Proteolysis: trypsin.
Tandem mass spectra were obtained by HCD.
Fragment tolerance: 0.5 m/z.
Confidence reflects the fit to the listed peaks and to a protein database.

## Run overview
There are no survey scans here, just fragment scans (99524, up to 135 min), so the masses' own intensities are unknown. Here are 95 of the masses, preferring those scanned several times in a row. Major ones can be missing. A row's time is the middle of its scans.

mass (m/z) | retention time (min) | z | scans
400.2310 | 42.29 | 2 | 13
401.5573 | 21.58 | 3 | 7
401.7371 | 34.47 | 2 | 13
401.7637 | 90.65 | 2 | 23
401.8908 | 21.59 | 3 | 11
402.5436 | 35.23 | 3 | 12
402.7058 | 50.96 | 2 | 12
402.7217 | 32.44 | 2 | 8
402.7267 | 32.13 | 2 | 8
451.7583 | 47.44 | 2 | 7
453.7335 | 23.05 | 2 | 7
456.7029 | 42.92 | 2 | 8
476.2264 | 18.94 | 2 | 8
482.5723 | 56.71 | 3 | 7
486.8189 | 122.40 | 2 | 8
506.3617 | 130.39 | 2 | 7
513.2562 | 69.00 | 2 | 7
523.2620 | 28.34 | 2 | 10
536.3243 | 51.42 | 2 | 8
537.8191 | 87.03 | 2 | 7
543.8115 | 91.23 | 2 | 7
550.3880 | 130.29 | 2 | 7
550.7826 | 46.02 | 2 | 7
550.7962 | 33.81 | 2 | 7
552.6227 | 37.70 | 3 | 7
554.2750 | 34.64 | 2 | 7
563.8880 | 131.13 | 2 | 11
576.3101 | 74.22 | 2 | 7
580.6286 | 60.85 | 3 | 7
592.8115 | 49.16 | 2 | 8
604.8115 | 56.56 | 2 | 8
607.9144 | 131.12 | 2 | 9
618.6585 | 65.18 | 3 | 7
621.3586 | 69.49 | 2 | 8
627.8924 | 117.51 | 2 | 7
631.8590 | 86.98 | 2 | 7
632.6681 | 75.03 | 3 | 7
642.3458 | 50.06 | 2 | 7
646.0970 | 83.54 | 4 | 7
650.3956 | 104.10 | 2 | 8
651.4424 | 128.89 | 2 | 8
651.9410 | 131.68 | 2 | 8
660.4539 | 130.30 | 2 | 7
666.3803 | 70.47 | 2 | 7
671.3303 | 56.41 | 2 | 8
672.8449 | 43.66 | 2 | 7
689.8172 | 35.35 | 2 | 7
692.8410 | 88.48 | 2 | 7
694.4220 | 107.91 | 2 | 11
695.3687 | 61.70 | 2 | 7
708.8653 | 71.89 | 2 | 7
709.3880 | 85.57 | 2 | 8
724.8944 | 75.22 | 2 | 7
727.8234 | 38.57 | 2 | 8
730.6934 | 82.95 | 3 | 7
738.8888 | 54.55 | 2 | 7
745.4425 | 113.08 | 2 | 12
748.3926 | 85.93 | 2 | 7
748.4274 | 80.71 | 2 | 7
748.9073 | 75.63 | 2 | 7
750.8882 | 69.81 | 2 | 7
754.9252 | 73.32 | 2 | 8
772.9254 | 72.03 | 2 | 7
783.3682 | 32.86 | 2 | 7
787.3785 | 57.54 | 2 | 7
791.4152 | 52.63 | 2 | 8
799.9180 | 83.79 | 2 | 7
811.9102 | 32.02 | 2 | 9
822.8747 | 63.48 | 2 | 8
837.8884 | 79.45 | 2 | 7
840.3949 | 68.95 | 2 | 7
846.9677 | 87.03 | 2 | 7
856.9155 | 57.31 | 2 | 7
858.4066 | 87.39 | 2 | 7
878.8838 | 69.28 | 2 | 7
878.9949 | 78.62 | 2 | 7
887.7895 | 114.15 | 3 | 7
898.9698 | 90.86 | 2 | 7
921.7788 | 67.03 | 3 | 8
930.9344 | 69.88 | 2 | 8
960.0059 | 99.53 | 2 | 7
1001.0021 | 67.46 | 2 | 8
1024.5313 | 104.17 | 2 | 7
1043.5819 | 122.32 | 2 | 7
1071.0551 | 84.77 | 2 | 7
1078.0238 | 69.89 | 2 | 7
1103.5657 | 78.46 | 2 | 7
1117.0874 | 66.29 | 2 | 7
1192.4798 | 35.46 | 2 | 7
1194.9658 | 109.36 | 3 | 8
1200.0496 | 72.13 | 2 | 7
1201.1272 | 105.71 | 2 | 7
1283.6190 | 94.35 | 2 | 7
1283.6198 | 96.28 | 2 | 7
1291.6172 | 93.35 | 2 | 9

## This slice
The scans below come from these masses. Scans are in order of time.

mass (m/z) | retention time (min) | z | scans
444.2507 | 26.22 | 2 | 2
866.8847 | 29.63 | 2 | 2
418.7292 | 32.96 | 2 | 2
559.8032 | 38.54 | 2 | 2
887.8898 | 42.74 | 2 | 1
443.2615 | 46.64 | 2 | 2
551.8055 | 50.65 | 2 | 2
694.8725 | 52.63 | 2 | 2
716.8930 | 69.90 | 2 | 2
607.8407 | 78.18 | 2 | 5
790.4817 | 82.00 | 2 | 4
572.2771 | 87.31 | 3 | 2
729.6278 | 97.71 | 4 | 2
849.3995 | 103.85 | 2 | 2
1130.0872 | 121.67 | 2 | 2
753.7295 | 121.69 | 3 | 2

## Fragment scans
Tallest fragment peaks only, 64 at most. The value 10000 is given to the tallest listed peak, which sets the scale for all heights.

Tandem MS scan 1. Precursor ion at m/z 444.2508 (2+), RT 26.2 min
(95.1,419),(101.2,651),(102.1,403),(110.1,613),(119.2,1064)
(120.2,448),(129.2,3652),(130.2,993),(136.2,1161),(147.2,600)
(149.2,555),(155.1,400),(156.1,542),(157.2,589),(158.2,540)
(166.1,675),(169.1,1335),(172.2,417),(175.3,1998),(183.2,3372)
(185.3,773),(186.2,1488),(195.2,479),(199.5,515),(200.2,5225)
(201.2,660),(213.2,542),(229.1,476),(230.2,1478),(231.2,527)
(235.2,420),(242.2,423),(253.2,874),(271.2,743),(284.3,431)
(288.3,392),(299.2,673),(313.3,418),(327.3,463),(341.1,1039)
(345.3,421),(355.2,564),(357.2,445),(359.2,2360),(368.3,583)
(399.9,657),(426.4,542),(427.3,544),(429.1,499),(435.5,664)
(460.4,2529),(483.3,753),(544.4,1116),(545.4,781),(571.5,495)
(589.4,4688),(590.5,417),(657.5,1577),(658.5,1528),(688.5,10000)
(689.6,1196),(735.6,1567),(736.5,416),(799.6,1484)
What it could be: {"AQVETAIR": "99%"}
Fragment annotation: 157.2 -> y1-H2O+; 172.2 -> a2+; 175.3 -> y1+; 183.2 -> b2-NH3+; 200.2 -> b2+; 288.3 -> y2+; 299.2 -> b3+; 460.4 -> y4+; 571.5 -> y5-H2O+; 589.4 -> y5+; 590.5 -> y5+ 13C; 688.5 -> y6+; 689.6 -> y6+ 13C; 799.6 -> y7-NH3+

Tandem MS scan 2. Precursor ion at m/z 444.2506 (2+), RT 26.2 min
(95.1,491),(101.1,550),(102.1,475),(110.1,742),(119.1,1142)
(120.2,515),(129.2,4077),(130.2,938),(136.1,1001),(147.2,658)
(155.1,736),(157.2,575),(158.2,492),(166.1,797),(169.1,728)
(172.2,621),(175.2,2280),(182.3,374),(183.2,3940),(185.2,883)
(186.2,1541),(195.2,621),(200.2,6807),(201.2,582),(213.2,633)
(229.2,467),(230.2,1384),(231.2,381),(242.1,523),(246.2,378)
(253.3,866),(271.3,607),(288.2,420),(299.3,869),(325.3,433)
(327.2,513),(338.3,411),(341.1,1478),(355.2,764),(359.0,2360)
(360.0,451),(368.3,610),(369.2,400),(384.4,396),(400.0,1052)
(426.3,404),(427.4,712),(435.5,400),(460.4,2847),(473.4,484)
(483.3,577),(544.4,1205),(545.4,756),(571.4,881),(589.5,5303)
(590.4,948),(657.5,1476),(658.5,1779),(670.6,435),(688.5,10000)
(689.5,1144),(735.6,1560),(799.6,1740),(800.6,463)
Same precursor as scan 1 and at about the same time. The peaks in common include scan 1's b2+, b3+, y1+, y2+, y4+, y5+ and y6+.
What it could be: {"AQVETAIR": "99%"}
Fragment annotation: 157.2 -> y1-H2O+; 172.2 -> a2+; 175.2 -> y1+; 182.3 -> b2-H2O+; 183.2 -> b2-NH3+; 200.2 -> b2+; 288.2 -> y2+; 299.3 -> b3+; 400.0 -> y7-H2O++; 460.4 -> y4+; 571.4 -> y5-H2O+; 589.5 -> y5+; 590.4 -> y5+ 13C; 688.5 -> y6+; 689.5 -> y6+ 13C

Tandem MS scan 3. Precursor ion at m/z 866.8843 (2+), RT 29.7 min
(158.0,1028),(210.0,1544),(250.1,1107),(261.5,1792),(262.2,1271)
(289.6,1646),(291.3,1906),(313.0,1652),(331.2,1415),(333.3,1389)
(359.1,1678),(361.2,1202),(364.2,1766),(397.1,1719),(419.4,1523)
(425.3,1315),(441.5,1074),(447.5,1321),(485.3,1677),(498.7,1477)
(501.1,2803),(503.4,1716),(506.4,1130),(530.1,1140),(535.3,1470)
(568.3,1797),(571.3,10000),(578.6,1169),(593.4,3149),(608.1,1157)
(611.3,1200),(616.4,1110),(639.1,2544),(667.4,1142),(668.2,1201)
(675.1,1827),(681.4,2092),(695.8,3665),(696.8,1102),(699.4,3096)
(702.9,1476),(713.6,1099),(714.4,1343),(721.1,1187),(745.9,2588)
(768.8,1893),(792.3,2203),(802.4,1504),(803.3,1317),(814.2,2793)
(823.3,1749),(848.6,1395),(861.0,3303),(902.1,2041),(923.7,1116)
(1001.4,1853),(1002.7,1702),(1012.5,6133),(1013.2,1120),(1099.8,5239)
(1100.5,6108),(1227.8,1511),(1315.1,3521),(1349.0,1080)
What it could be: {"TDSDSQSPDTQPEVAR": "90%"}
Fragment annotation: 158.0 -> y1-NH3+; 506.4 -> b5+; 571.3 -> y5+; 616.4 -> b6-H2O+; 681.4 -> y6-H2O+; 699.4 -> y6+; 721.1 -> b7+; 1012.5 -> y9+; 1099.8 -> y10+; 1227.8 -> y11+

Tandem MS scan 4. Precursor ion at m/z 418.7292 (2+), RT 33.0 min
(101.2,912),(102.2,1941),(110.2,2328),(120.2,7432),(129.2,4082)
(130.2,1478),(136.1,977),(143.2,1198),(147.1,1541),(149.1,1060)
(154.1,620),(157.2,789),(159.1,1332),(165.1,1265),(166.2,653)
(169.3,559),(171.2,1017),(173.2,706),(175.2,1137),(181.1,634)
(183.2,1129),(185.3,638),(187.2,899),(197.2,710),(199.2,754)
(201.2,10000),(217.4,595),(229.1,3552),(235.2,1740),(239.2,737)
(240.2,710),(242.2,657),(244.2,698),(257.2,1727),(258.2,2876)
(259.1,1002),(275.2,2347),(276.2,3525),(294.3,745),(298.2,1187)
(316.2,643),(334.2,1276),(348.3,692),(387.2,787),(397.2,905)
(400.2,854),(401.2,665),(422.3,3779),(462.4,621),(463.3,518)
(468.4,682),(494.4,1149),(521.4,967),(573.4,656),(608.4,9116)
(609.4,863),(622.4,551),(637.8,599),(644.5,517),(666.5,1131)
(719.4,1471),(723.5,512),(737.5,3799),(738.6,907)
What it could be: {"VESVFQK": "99%"}
Fragment annotation: 120.2 -> Imm-F; 129.2 -> y1-H2O+; 147.1 -> y1+; 201.2 -> a2+; 229.1 -> b2+; 257.2 -> y2-H2O+; 258.2 -> y2-NH3+; 275.2 -> y2+; 298.2 -> b3-H2O+; 316.2 -> b3+; 397.2 -> b4-H2O+; 422.3 -> y3+; 521.4 -> y4+; 608.4 -> y5+; 609.4 -> y5+ 13C; 719.4 -> y6-H2O+; 737.5 -> y6+; 738.6 -> y6+ 13C

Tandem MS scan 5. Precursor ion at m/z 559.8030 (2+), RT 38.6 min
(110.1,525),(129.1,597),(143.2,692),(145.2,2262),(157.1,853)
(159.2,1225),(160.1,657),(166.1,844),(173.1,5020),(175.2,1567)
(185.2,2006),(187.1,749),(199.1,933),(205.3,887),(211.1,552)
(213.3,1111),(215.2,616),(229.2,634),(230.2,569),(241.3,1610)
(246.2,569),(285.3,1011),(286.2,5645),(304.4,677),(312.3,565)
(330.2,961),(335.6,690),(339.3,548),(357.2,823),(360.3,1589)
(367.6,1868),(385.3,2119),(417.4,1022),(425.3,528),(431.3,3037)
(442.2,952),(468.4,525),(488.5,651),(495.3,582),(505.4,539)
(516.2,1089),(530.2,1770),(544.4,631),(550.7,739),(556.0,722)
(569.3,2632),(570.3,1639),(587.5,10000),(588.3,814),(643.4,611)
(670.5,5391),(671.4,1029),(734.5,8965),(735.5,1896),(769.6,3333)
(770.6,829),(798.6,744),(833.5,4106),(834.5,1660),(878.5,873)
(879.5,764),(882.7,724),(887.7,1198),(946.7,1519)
What it could be: {"TALVM[Oxidation]GVANAR": "99%"}
Fragment annotation: 145.2 -> a2+; 157.1 -> y1-H2O+; 173.1 -> b2+; 175.2 -> y1+; 229.2 -> y2-NH3+; 246.2 -> y2+; 286.2 -> b3+; 360.3 -> y3+; 385.3 -> b4+; 417.4 -> y8++; 431.3 -> y4+; 587.5 -> y6+; 588.3 -> y6+ 13C; 670.5 -> b7-H2O+; 671.4 -> b7-H2O+ 13C; 734.5 -> y7+; 735.5 -> y7+ 13C; 833.5 -> y8+; 834.5 -> y8+ 13C

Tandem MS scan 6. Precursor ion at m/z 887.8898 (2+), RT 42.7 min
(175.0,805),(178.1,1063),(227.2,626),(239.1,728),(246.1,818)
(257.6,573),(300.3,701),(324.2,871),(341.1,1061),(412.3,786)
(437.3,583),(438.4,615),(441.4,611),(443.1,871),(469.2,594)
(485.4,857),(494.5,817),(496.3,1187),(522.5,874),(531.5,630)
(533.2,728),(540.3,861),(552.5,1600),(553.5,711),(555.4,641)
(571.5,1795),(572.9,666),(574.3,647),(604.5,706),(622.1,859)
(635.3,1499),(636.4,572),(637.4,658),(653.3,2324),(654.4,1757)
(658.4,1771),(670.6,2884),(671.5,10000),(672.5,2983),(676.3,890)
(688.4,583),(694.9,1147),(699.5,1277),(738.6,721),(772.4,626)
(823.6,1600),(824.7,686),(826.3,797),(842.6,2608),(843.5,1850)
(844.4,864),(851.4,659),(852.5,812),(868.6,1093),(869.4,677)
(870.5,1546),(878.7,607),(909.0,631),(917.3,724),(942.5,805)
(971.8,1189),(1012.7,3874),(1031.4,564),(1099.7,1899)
Relative to scan 3, this peptide measures about 42.01 Da heavier. Shared peaks include scan 3's y5+, y6+, y9+ and y10+.
What it could be: {"[Acetyl]-TDSDSQSPDTQPEVAR": "90%"}
Fragment annotation: 175.0 -> y1+; 246.1 -> y2+; 443.1 -> b4-H2O+; 571.5 -> y5+; 658.4 -> b6-H2O+; 676.3 -> b6+; 699.5 -> y6+; 842.6 -> b8-H2O+; 1012.7 -> y9+; 1099.7 -> y10+

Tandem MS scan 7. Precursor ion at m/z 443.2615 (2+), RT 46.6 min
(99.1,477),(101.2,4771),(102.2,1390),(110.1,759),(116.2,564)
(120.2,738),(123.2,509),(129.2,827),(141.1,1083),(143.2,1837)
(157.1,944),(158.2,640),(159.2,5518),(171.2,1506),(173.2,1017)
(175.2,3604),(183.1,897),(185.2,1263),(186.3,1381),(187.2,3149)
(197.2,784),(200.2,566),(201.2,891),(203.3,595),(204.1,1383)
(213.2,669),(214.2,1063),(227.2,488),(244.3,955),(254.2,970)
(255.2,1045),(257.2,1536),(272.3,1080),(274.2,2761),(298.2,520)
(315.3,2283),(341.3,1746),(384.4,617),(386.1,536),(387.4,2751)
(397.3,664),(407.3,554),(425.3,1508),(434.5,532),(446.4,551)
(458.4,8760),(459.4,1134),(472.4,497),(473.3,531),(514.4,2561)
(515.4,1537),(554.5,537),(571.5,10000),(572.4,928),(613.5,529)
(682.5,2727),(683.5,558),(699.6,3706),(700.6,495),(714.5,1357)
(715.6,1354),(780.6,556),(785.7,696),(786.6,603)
What it could be: {"DAQLAIVR": "99%"}
Fragment annotation: 157.1 -> y1-H2O+; 159.2 -> a2+; 175.2 -> y1+; 187.2 -> b2+; 257.2 -> y2-NH3+; 274.2 -> y2+; 298.2 -> b3-NH3+; 315.3 -> b3+; 387.4 -> y3+; 434.5 -> precursor-H2O++; 458.4 -> y4+; 459.4 -> y4+ 13C; 554.5 -> y5-NH3+; 571.5 -> y5+; 572.4 -> y5+ 13C; 682.5 -> y6-NH3+; 699.6 -> y6+; 700.6 -> y6+ 13C

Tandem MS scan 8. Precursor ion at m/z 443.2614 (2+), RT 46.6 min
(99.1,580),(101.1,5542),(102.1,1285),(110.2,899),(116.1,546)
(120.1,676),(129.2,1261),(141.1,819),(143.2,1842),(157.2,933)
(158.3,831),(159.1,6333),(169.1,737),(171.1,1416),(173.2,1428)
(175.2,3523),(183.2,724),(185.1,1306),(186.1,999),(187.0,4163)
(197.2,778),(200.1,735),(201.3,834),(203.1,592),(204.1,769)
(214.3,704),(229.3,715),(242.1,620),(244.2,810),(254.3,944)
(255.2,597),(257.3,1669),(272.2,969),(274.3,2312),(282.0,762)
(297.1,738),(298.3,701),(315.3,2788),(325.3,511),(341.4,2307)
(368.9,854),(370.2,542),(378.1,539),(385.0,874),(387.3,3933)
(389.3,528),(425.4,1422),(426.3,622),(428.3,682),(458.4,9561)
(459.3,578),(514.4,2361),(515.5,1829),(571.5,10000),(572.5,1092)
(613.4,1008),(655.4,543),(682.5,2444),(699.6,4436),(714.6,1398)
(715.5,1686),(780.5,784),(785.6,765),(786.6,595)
Same precursor as scan 7 and at about the same time. Shared peaks include scan 7's b2+, b3+, y1+, y2+, y3+, y4+, y5+ and y6+.
What it could be: {"DAQLAIVR": "99%"}
Fragment annotation: 157.2 -> y1-H2O+; 159.1 -> a2+; 169.1 -> b2-H2O+; 175.2 -> y1+; 187.0 -> b2+; 257.3 -> y2-NH3+; 274.3 -> y2+; 297.1 -> b3-H2O+; 315.3 -> b3+; 387.3 -> y3+; 428.3 -> b4+; 458.4 -> y4+; 459.3 -> y4+ 13C; 571.5 -> y5+; 572.5 -> y5+ 13C; 682.5 -> y6-NH3+; 699.6 -> y6+

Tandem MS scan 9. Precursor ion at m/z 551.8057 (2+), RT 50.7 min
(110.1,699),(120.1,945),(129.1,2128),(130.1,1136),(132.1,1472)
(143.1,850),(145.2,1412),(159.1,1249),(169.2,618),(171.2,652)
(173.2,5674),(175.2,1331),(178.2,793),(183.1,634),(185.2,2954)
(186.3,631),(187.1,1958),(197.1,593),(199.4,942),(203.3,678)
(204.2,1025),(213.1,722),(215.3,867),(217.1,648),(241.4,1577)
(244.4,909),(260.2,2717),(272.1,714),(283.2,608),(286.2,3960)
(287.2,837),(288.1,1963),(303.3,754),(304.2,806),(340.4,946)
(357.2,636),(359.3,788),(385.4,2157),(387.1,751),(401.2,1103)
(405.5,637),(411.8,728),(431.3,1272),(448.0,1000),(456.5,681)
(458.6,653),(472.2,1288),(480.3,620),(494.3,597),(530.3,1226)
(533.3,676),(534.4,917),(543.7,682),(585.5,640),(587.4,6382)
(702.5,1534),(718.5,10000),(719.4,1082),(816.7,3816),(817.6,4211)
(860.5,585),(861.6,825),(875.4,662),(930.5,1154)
Relative to scan 5, the neutral mass is about 15.99 Da lighter. The peaks in common include that scan's b2+, b3+, b4+, y1+, y4+ and y6+. Shifted by that mass: that scan's y7+ to 718.5, y8+ to 817.6.
What it could be: {"TALVMGVANAR": "99%"}
Fragment annotation: 145.2 -> a2+; 173.2 -> b2+; 175.2 -> y1+; 286.2 -> b3+; 357.2 -> a4+; 385.4 -> b4+; 431.3 -> y4+; 530.3 -> y5+; 587.4 -> y6+; 718.5 -> y7+; 719.4 -> y7+ 13C; 817.6 -> y8+; 930.5 -> y9+

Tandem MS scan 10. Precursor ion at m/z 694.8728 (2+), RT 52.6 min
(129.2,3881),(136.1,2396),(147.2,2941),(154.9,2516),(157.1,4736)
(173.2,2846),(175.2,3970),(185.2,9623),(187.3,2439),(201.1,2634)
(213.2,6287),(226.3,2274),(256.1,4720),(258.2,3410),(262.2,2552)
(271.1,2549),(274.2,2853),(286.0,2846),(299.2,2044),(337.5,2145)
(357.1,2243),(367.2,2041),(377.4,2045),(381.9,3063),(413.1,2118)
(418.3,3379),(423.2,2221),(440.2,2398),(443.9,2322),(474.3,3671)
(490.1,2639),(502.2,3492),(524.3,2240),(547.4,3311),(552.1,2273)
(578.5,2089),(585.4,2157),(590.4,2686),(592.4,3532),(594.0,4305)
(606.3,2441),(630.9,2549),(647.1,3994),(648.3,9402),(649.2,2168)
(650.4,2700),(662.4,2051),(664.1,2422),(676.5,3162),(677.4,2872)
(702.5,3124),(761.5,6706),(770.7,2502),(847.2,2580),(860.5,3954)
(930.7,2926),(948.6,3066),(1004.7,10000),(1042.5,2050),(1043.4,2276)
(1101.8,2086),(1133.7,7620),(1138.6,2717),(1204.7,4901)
What it could be: {"LAAEGSVLTETAAR": "99%"}
Fragment annotation: 157.1 -> a2+ or y1-H2O+; 175.2 -> y1+; 185.2 -> b2+; 256.1 -> b3+; 299.2 -> y3-H2O+; 367.2 -> b4-H2O+; 418.3 -> y4+; 474.3 -> y9++; 547.4 -> y5+; 648.3 -> y6+; 649.2 -> y6+ 13C; 761.5 -> y7+; 860.5 -> y8+; 1004.7 -> y10+; 1133.7 -> y11+; 1204.7 -> y12+

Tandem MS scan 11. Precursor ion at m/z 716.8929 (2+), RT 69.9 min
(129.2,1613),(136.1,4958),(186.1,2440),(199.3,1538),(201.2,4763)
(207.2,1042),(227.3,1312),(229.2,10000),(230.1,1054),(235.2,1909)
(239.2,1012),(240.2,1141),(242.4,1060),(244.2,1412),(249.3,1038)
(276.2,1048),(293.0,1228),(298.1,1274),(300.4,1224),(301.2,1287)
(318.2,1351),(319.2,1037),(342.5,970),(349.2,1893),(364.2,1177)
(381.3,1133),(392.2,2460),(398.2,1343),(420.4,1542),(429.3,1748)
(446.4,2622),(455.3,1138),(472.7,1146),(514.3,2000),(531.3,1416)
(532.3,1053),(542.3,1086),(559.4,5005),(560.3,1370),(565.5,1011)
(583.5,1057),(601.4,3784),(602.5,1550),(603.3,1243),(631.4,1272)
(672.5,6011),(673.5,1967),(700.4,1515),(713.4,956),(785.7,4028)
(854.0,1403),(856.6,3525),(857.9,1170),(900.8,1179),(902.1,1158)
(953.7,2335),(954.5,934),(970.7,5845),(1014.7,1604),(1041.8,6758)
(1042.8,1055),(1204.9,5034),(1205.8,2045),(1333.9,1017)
What it could be: {"VEYANALLLQGNK": "99%"}
Fragment annotation: 129.2 -> y1-H2O+; 136.1 -> Imm-Y; 201.2 -> a2+; 229.2 -> b2+; 318.2 -> y3+; 364.2 -> a3+; 392.2 -> b3+; 446.4 -> y4+; 559.4 -> y5+; 631.4 -> b6-NH3+; 672.5 -> y6+; 673.5 -> y6+ 13C; 785.7 -> y7+; 856.6 -> y8+; 970.7 -> y9+; 1041.8 -> y10+; 1042.8 -> y10+ 13C; 1204.9 -> y11+; 1205.8 -> y11+ 13C; 1333.9 -> y12+

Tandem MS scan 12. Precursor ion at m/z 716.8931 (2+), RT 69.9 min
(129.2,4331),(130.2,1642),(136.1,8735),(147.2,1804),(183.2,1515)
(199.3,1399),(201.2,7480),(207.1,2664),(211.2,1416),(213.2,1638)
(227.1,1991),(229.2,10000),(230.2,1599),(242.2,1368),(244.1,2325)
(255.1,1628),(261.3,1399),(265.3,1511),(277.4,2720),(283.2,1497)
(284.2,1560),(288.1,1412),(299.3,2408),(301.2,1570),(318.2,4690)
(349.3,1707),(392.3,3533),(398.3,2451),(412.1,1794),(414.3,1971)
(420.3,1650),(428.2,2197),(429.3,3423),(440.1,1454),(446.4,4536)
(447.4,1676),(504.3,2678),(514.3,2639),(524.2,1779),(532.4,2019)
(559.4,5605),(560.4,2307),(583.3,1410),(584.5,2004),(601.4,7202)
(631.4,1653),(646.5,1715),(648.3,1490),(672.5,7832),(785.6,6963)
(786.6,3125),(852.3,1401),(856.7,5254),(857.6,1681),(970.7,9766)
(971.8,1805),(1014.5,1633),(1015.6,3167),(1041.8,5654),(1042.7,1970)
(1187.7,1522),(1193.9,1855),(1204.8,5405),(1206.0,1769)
The same precursor as scan 11 and at about the same time. Recurring here: scan 11's y3+, y4+, y6+, y7+, y8+, y9+, y10+ and y11+.
What it could be: {"VEYANALLLQGNK": "99%"}
Fragment annotation: 129.2 -> y1-H2O+; 136.1 -> Imm-Y; 147.2 -> y1+; 201.2 -> a2+; 211.2 -> b2-H2O+; 229.2 -> b2+; 261.3 -> y2+; 318.2 -> y3+; 392.3 -> b3+; 446.4 -> y4+; 447.4 -> y4+ 13C; 559.4 -> y5+ or b5-H2O+; 631.4 -> b6-NH3+; 648.3 -> b6+; 672.5 -> y6+; 785.6 -> y7+; 786.6 -> y7+ 13C; 856.7 -> y8+; 857.6 -> y8+ 13C; 970.7 -> y9+; 971.8 -> y9+ 13C; 1041.8 -> y10+; 1042.7 -> y10+ 13C; 1204.8 -> y11+; 1206.0 -> y11+ 13C

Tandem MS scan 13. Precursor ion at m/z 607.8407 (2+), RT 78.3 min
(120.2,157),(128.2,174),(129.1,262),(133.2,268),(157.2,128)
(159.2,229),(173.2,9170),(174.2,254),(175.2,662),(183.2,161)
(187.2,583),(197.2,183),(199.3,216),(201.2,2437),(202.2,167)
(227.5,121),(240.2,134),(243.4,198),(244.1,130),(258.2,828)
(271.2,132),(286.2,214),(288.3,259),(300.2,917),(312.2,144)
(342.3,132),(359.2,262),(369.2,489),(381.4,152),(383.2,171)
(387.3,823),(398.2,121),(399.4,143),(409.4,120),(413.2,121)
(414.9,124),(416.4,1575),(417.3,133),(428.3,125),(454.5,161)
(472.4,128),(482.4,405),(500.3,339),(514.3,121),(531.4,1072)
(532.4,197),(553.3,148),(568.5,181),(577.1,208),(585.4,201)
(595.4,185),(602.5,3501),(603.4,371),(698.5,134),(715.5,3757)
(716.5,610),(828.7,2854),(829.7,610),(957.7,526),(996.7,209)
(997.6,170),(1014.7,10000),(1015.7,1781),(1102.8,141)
What it could be: {"TVGELLADQLR": "99%"}
Fragment annotation: 173.2 -> a2+; 175.2 -> y1+; 201.2 -> b2+; 258.2 -> b3+; 288.3 -> y2+; 359.2 -> a4+; 369.2 -> b4-H2O+; 387.3 -> b4+; 416.4 -> y3+; 417.3 -> y3+ 13C; 482.4 -> b5-H2O+; 500.3 -> b5+; 531.4 -> y4+; 532.4 -> y4+ 13C; 602.5 -> y5+; 603.4 -> y5+ 13C; 715.5 -> y6+; 716.5 -> y6+ 13C; 828.7 -> y7+; 829.7 -> y7+ 13C; 957.7 -> y8+; 996.7 -> y9-H2O+; 1014.7 -> y9+; 1015.7 -> y9+ 13C

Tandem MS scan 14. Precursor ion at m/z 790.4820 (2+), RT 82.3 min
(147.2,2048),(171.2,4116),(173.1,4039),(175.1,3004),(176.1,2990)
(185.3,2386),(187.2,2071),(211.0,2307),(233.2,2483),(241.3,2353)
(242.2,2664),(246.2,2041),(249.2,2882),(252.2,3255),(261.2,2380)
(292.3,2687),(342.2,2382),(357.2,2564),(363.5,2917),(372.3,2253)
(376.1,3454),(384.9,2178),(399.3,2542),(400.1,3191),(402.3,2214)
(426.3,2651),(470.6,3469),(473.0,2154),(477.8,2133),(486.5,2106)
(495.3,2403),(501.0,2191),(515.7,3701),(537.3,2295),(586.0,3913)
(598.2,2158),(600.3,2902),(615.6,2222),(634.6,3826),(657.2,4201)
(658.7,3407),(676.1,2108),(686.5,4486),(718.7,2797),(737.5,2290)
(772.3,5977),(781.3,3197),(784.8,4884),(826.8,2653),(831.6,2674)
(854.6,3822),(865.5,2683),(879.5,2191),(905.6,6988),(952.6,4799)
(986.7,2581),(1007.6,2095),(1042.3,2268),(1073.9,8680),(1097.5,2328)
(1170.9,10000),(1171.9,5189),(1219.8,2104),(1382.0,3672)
What it could be: {"VVGGPPPAPLPQLPIK": "99%"}
Fragment annotation: 147.2 -> y1+; 171.2 -> a2+; 357.2 -> y3+; 470.6 -> y4+; 586.0 -> y11++; 634.6 -> y12++; 781.3 -> precursor-H2O++; 905.6 -> y8+; 1073.9 -> y10+; 1170.9 -> y11+; 1171.9 -> y11+ 13C; 1382.0 -> y14+

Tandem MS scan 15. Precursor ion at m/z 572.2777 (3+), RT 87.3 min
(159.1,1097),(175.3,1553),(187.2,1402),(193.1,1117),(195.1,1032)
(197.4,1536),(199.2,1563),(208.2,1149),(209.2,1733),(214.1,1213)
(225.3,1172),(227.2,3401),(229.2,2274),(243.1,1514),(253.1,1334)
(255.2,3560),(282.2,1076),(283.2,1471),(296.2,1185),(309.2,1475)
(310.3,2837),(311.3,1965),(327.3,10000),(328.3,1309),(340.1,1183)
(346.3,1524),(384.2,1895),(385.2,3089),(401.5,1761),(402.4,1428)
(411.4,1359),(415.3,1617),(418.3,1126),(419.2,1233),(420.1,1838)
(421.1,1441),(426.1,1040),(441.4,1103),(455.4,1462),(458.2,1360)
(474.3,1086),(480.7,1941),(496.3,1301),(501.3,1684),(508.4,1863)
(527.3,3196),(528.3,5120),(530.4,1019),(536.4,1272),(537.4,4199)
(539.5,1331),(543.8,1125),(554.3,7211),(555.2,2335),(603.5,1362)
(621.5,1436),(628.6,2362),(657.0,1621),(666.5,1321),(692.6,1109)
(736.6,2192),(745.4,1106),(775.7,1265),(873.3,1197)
What it could be: {"QPSAEELSHDFLWR": "99%"}
Fragment annotation: 159.1 -> Imm-W; 175.3 -> y1+; 208.2 -> b2-H2O+; 209.2 -> b2-NH3+; 384.2 -> b4+; 474.3 -> y3+; 496.3 -> b5-NH3+; 537.4 -> y8++; 621.5 -> y4+ or b11++; 666.5 -> y10++; 736.6 -> y5+ or y12-H2O++; 745.4 -> y12++

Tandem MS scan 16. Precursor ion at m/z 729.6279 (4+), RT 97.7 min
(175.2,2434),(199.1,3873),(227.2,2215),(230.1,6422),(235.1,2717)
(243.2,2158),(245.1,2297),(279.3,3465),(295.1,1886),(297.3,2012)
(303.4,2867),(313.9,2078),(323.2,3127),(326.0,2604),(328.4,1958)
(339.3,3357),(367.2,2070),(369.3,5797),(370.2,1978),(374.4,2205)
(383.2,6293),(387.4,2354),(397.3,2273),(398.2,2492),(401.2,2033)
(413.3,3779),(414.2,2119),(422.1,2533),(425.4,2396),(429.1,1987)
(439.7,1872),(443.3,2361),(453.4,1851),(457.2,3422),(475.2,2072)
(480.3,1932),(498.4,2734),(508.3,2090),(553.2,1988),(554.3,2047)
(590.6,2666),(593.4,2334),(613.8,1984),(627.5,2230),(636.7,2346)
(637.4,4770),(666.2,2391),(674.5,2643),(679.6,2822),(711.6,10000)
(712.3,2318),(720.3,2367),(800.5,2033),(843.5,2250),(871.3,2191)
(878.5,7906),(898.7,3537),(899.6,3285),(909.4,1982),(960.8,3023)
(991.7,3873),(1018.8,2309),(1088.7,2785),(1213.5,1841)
What it could be: unassigned

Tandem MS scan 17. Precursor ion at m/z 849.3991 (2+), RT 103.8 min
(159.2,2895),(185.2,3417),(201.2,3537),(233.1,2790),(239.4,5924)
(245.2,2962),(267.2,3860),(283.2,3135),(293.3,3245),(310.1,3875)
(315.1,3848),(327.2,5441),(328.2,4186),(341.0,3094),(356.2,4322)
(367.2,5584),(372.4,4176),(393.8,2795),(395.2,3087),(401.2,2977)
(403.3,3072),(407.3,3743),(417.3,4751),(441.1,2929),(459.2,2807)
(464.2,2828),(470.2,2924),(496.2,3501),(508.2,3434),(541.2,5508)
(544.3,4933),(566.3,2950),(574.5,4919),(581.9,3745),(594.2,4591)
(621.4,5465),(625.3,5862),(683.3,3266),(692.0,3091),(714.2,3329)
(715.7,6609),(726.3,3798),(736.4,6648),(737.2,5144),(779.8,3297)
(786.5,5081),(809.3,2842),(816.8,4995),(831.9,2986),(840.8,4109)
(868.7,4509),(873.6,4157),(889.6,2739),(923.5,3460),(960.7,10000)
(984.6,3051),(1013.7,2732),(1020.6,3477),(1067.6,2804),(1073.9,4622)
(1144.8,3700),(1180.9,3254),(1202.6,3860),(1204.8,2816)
What it could be: {"[Gln->pyro-Glu]-QPSAEELSHDFLWR": "99%"}
Fragment annotation: 159.2 -> Imm-W; 367.2 -> b4+; 496.2 -> b5+; 621.4 -> y4+; 625.3 -> b6+; 736.4 -> y5+; 840.8 -> precursor-H2O++; 873.6 -> y6+; 960.7 -> y7+; 1202.6 -> y9+

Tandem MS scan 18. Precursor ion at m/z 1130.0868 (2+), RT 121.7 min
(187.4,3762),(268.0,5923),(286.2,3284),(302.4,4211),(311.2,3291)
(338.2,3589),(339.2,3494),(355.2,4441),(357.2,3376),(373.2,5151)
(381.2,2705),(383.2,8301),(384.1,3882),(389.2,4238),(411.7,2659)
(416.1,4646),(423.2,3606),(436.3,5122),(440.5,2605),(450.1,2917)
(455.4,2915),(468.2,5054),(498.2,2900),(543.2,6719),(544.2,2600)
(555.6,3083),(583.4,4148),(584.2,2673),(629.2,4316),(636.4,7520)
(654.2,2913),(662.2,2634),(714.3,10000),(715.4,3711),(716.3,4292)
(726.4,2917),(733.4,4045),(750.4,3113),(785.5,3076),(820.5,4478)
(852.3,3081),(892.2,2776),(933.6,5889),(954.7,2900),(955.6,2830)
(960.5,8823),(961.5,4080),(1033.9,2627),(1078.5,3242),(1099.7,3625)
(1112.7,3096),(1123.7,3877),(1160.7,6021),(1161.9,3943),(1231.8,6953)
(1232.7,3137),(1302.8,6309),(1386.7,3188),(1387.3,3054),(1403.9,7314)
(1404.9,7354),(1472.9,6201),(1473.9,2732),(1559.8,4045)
What it could be: {"DVSAVDLGVTAAGAVLSGVSDEVK": "90%"}
Fragment annotation: 187.4 -> a2+; 355.2 -> b4-H2O+; 373.2 -> b4+; 733.4 -> y7+; 820.5 -> y8+; 933.6 -> y9+; 1099.7 -> b12+; 1160.7 -> y12+; 1161.9 -> y12+ 13C; 1231.8 -> y13+; 1232.7 -> y13+ 13C; 1302.8 -> y14+; 1403.9 -> y15+; 1404.9 -> y15+ 13C; 1559.8 -> y17+

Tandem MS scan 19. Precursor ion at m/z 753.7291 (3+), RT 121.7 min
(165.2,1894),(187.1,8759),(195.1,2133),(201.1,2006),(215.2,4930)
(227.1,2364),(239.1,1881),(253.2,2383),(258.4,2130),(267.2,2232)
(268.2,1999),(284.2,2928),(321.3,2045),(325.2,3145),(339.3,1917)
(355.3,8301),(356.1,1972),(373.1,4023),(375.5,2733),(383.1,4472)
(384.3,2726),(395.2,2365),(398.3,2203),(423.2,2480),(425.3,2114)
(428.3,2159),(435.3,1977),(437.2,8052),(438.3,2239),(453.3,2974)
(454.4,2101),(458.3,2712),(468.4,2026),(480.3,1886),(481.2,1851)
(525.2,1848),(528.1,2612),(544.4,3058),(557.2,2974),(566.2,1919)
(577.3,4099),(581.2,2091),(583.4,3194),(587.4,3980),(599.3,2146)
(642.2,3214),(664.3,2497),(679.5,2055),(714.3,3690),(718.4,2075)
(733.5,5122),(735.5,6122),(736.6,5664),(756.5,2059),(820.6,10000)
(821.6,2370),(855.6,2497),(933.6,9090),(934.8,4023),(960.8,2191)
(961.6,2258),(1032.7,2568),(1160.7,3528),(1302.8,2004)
Same neutral mass as scan 18, at another charge and at about the same time. Shared peaks include that scan's b4+, y7+, y8+, y9+, y12+ and y14+.
What it could be: {"DVSAVDLGVTAAGAVLSGVSDEVK": "90%"}
Fragment annotation: 187.1 -> a2+; 215.2 -> b2+; 284.2 -> b3-H2O+; 355.3 -> b4-H2O+; 356.1 -> b4-H2O+ 13C; 373.1 -> b4+; 577.3 -> y5+; 581.2 -> y12++; 587.4 -> b6+; 733.5 -> y7+; 820.6 -> y8+; 821.6 -> y8+ 13C; 933.6 -> y9+; 934.8 -> y9+ 13C; 1032.7 -> y10+; 1160.7 -> y12+; 1302.8 -> y14+

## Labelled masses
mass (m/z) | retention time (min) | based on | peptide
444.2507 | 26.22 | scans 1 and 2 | AQVETAIR
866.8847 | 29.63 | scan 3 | TDSDSQSPDTQPEVAR
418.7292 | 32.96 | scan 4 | VESVFQK
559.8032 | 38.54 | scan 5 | TALVM[Oxidation]GVANAR
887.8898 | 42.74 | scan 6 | [Acetyl]-TDSDSQSPDTQPEVAR
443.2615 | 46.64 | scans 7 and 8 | DAQLAIVR
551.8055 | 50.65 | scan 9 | TALVMGVANAR
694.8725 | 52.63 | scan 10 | LAAEGSVLTETAAR
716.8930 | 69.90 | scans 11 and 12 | VEYANALLLQGNK
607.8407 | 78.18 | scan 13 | TVGELLADQLR
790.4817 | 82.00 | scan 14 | VVGGPPPAPLPQLPIK
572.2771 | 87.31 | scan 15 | QPSAEELSHDFLWR
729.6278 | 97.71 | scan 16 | not assigned
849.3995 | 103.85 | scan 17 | [Gln->pyro-Glu]-QPSAEELSHDFLWR
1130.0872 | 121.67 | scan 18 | DVSAVDLGVTAAGAVLSGVSDEVK
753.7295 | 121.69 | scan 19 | DVSAVDLGVTAAGAVLSGVSDEVK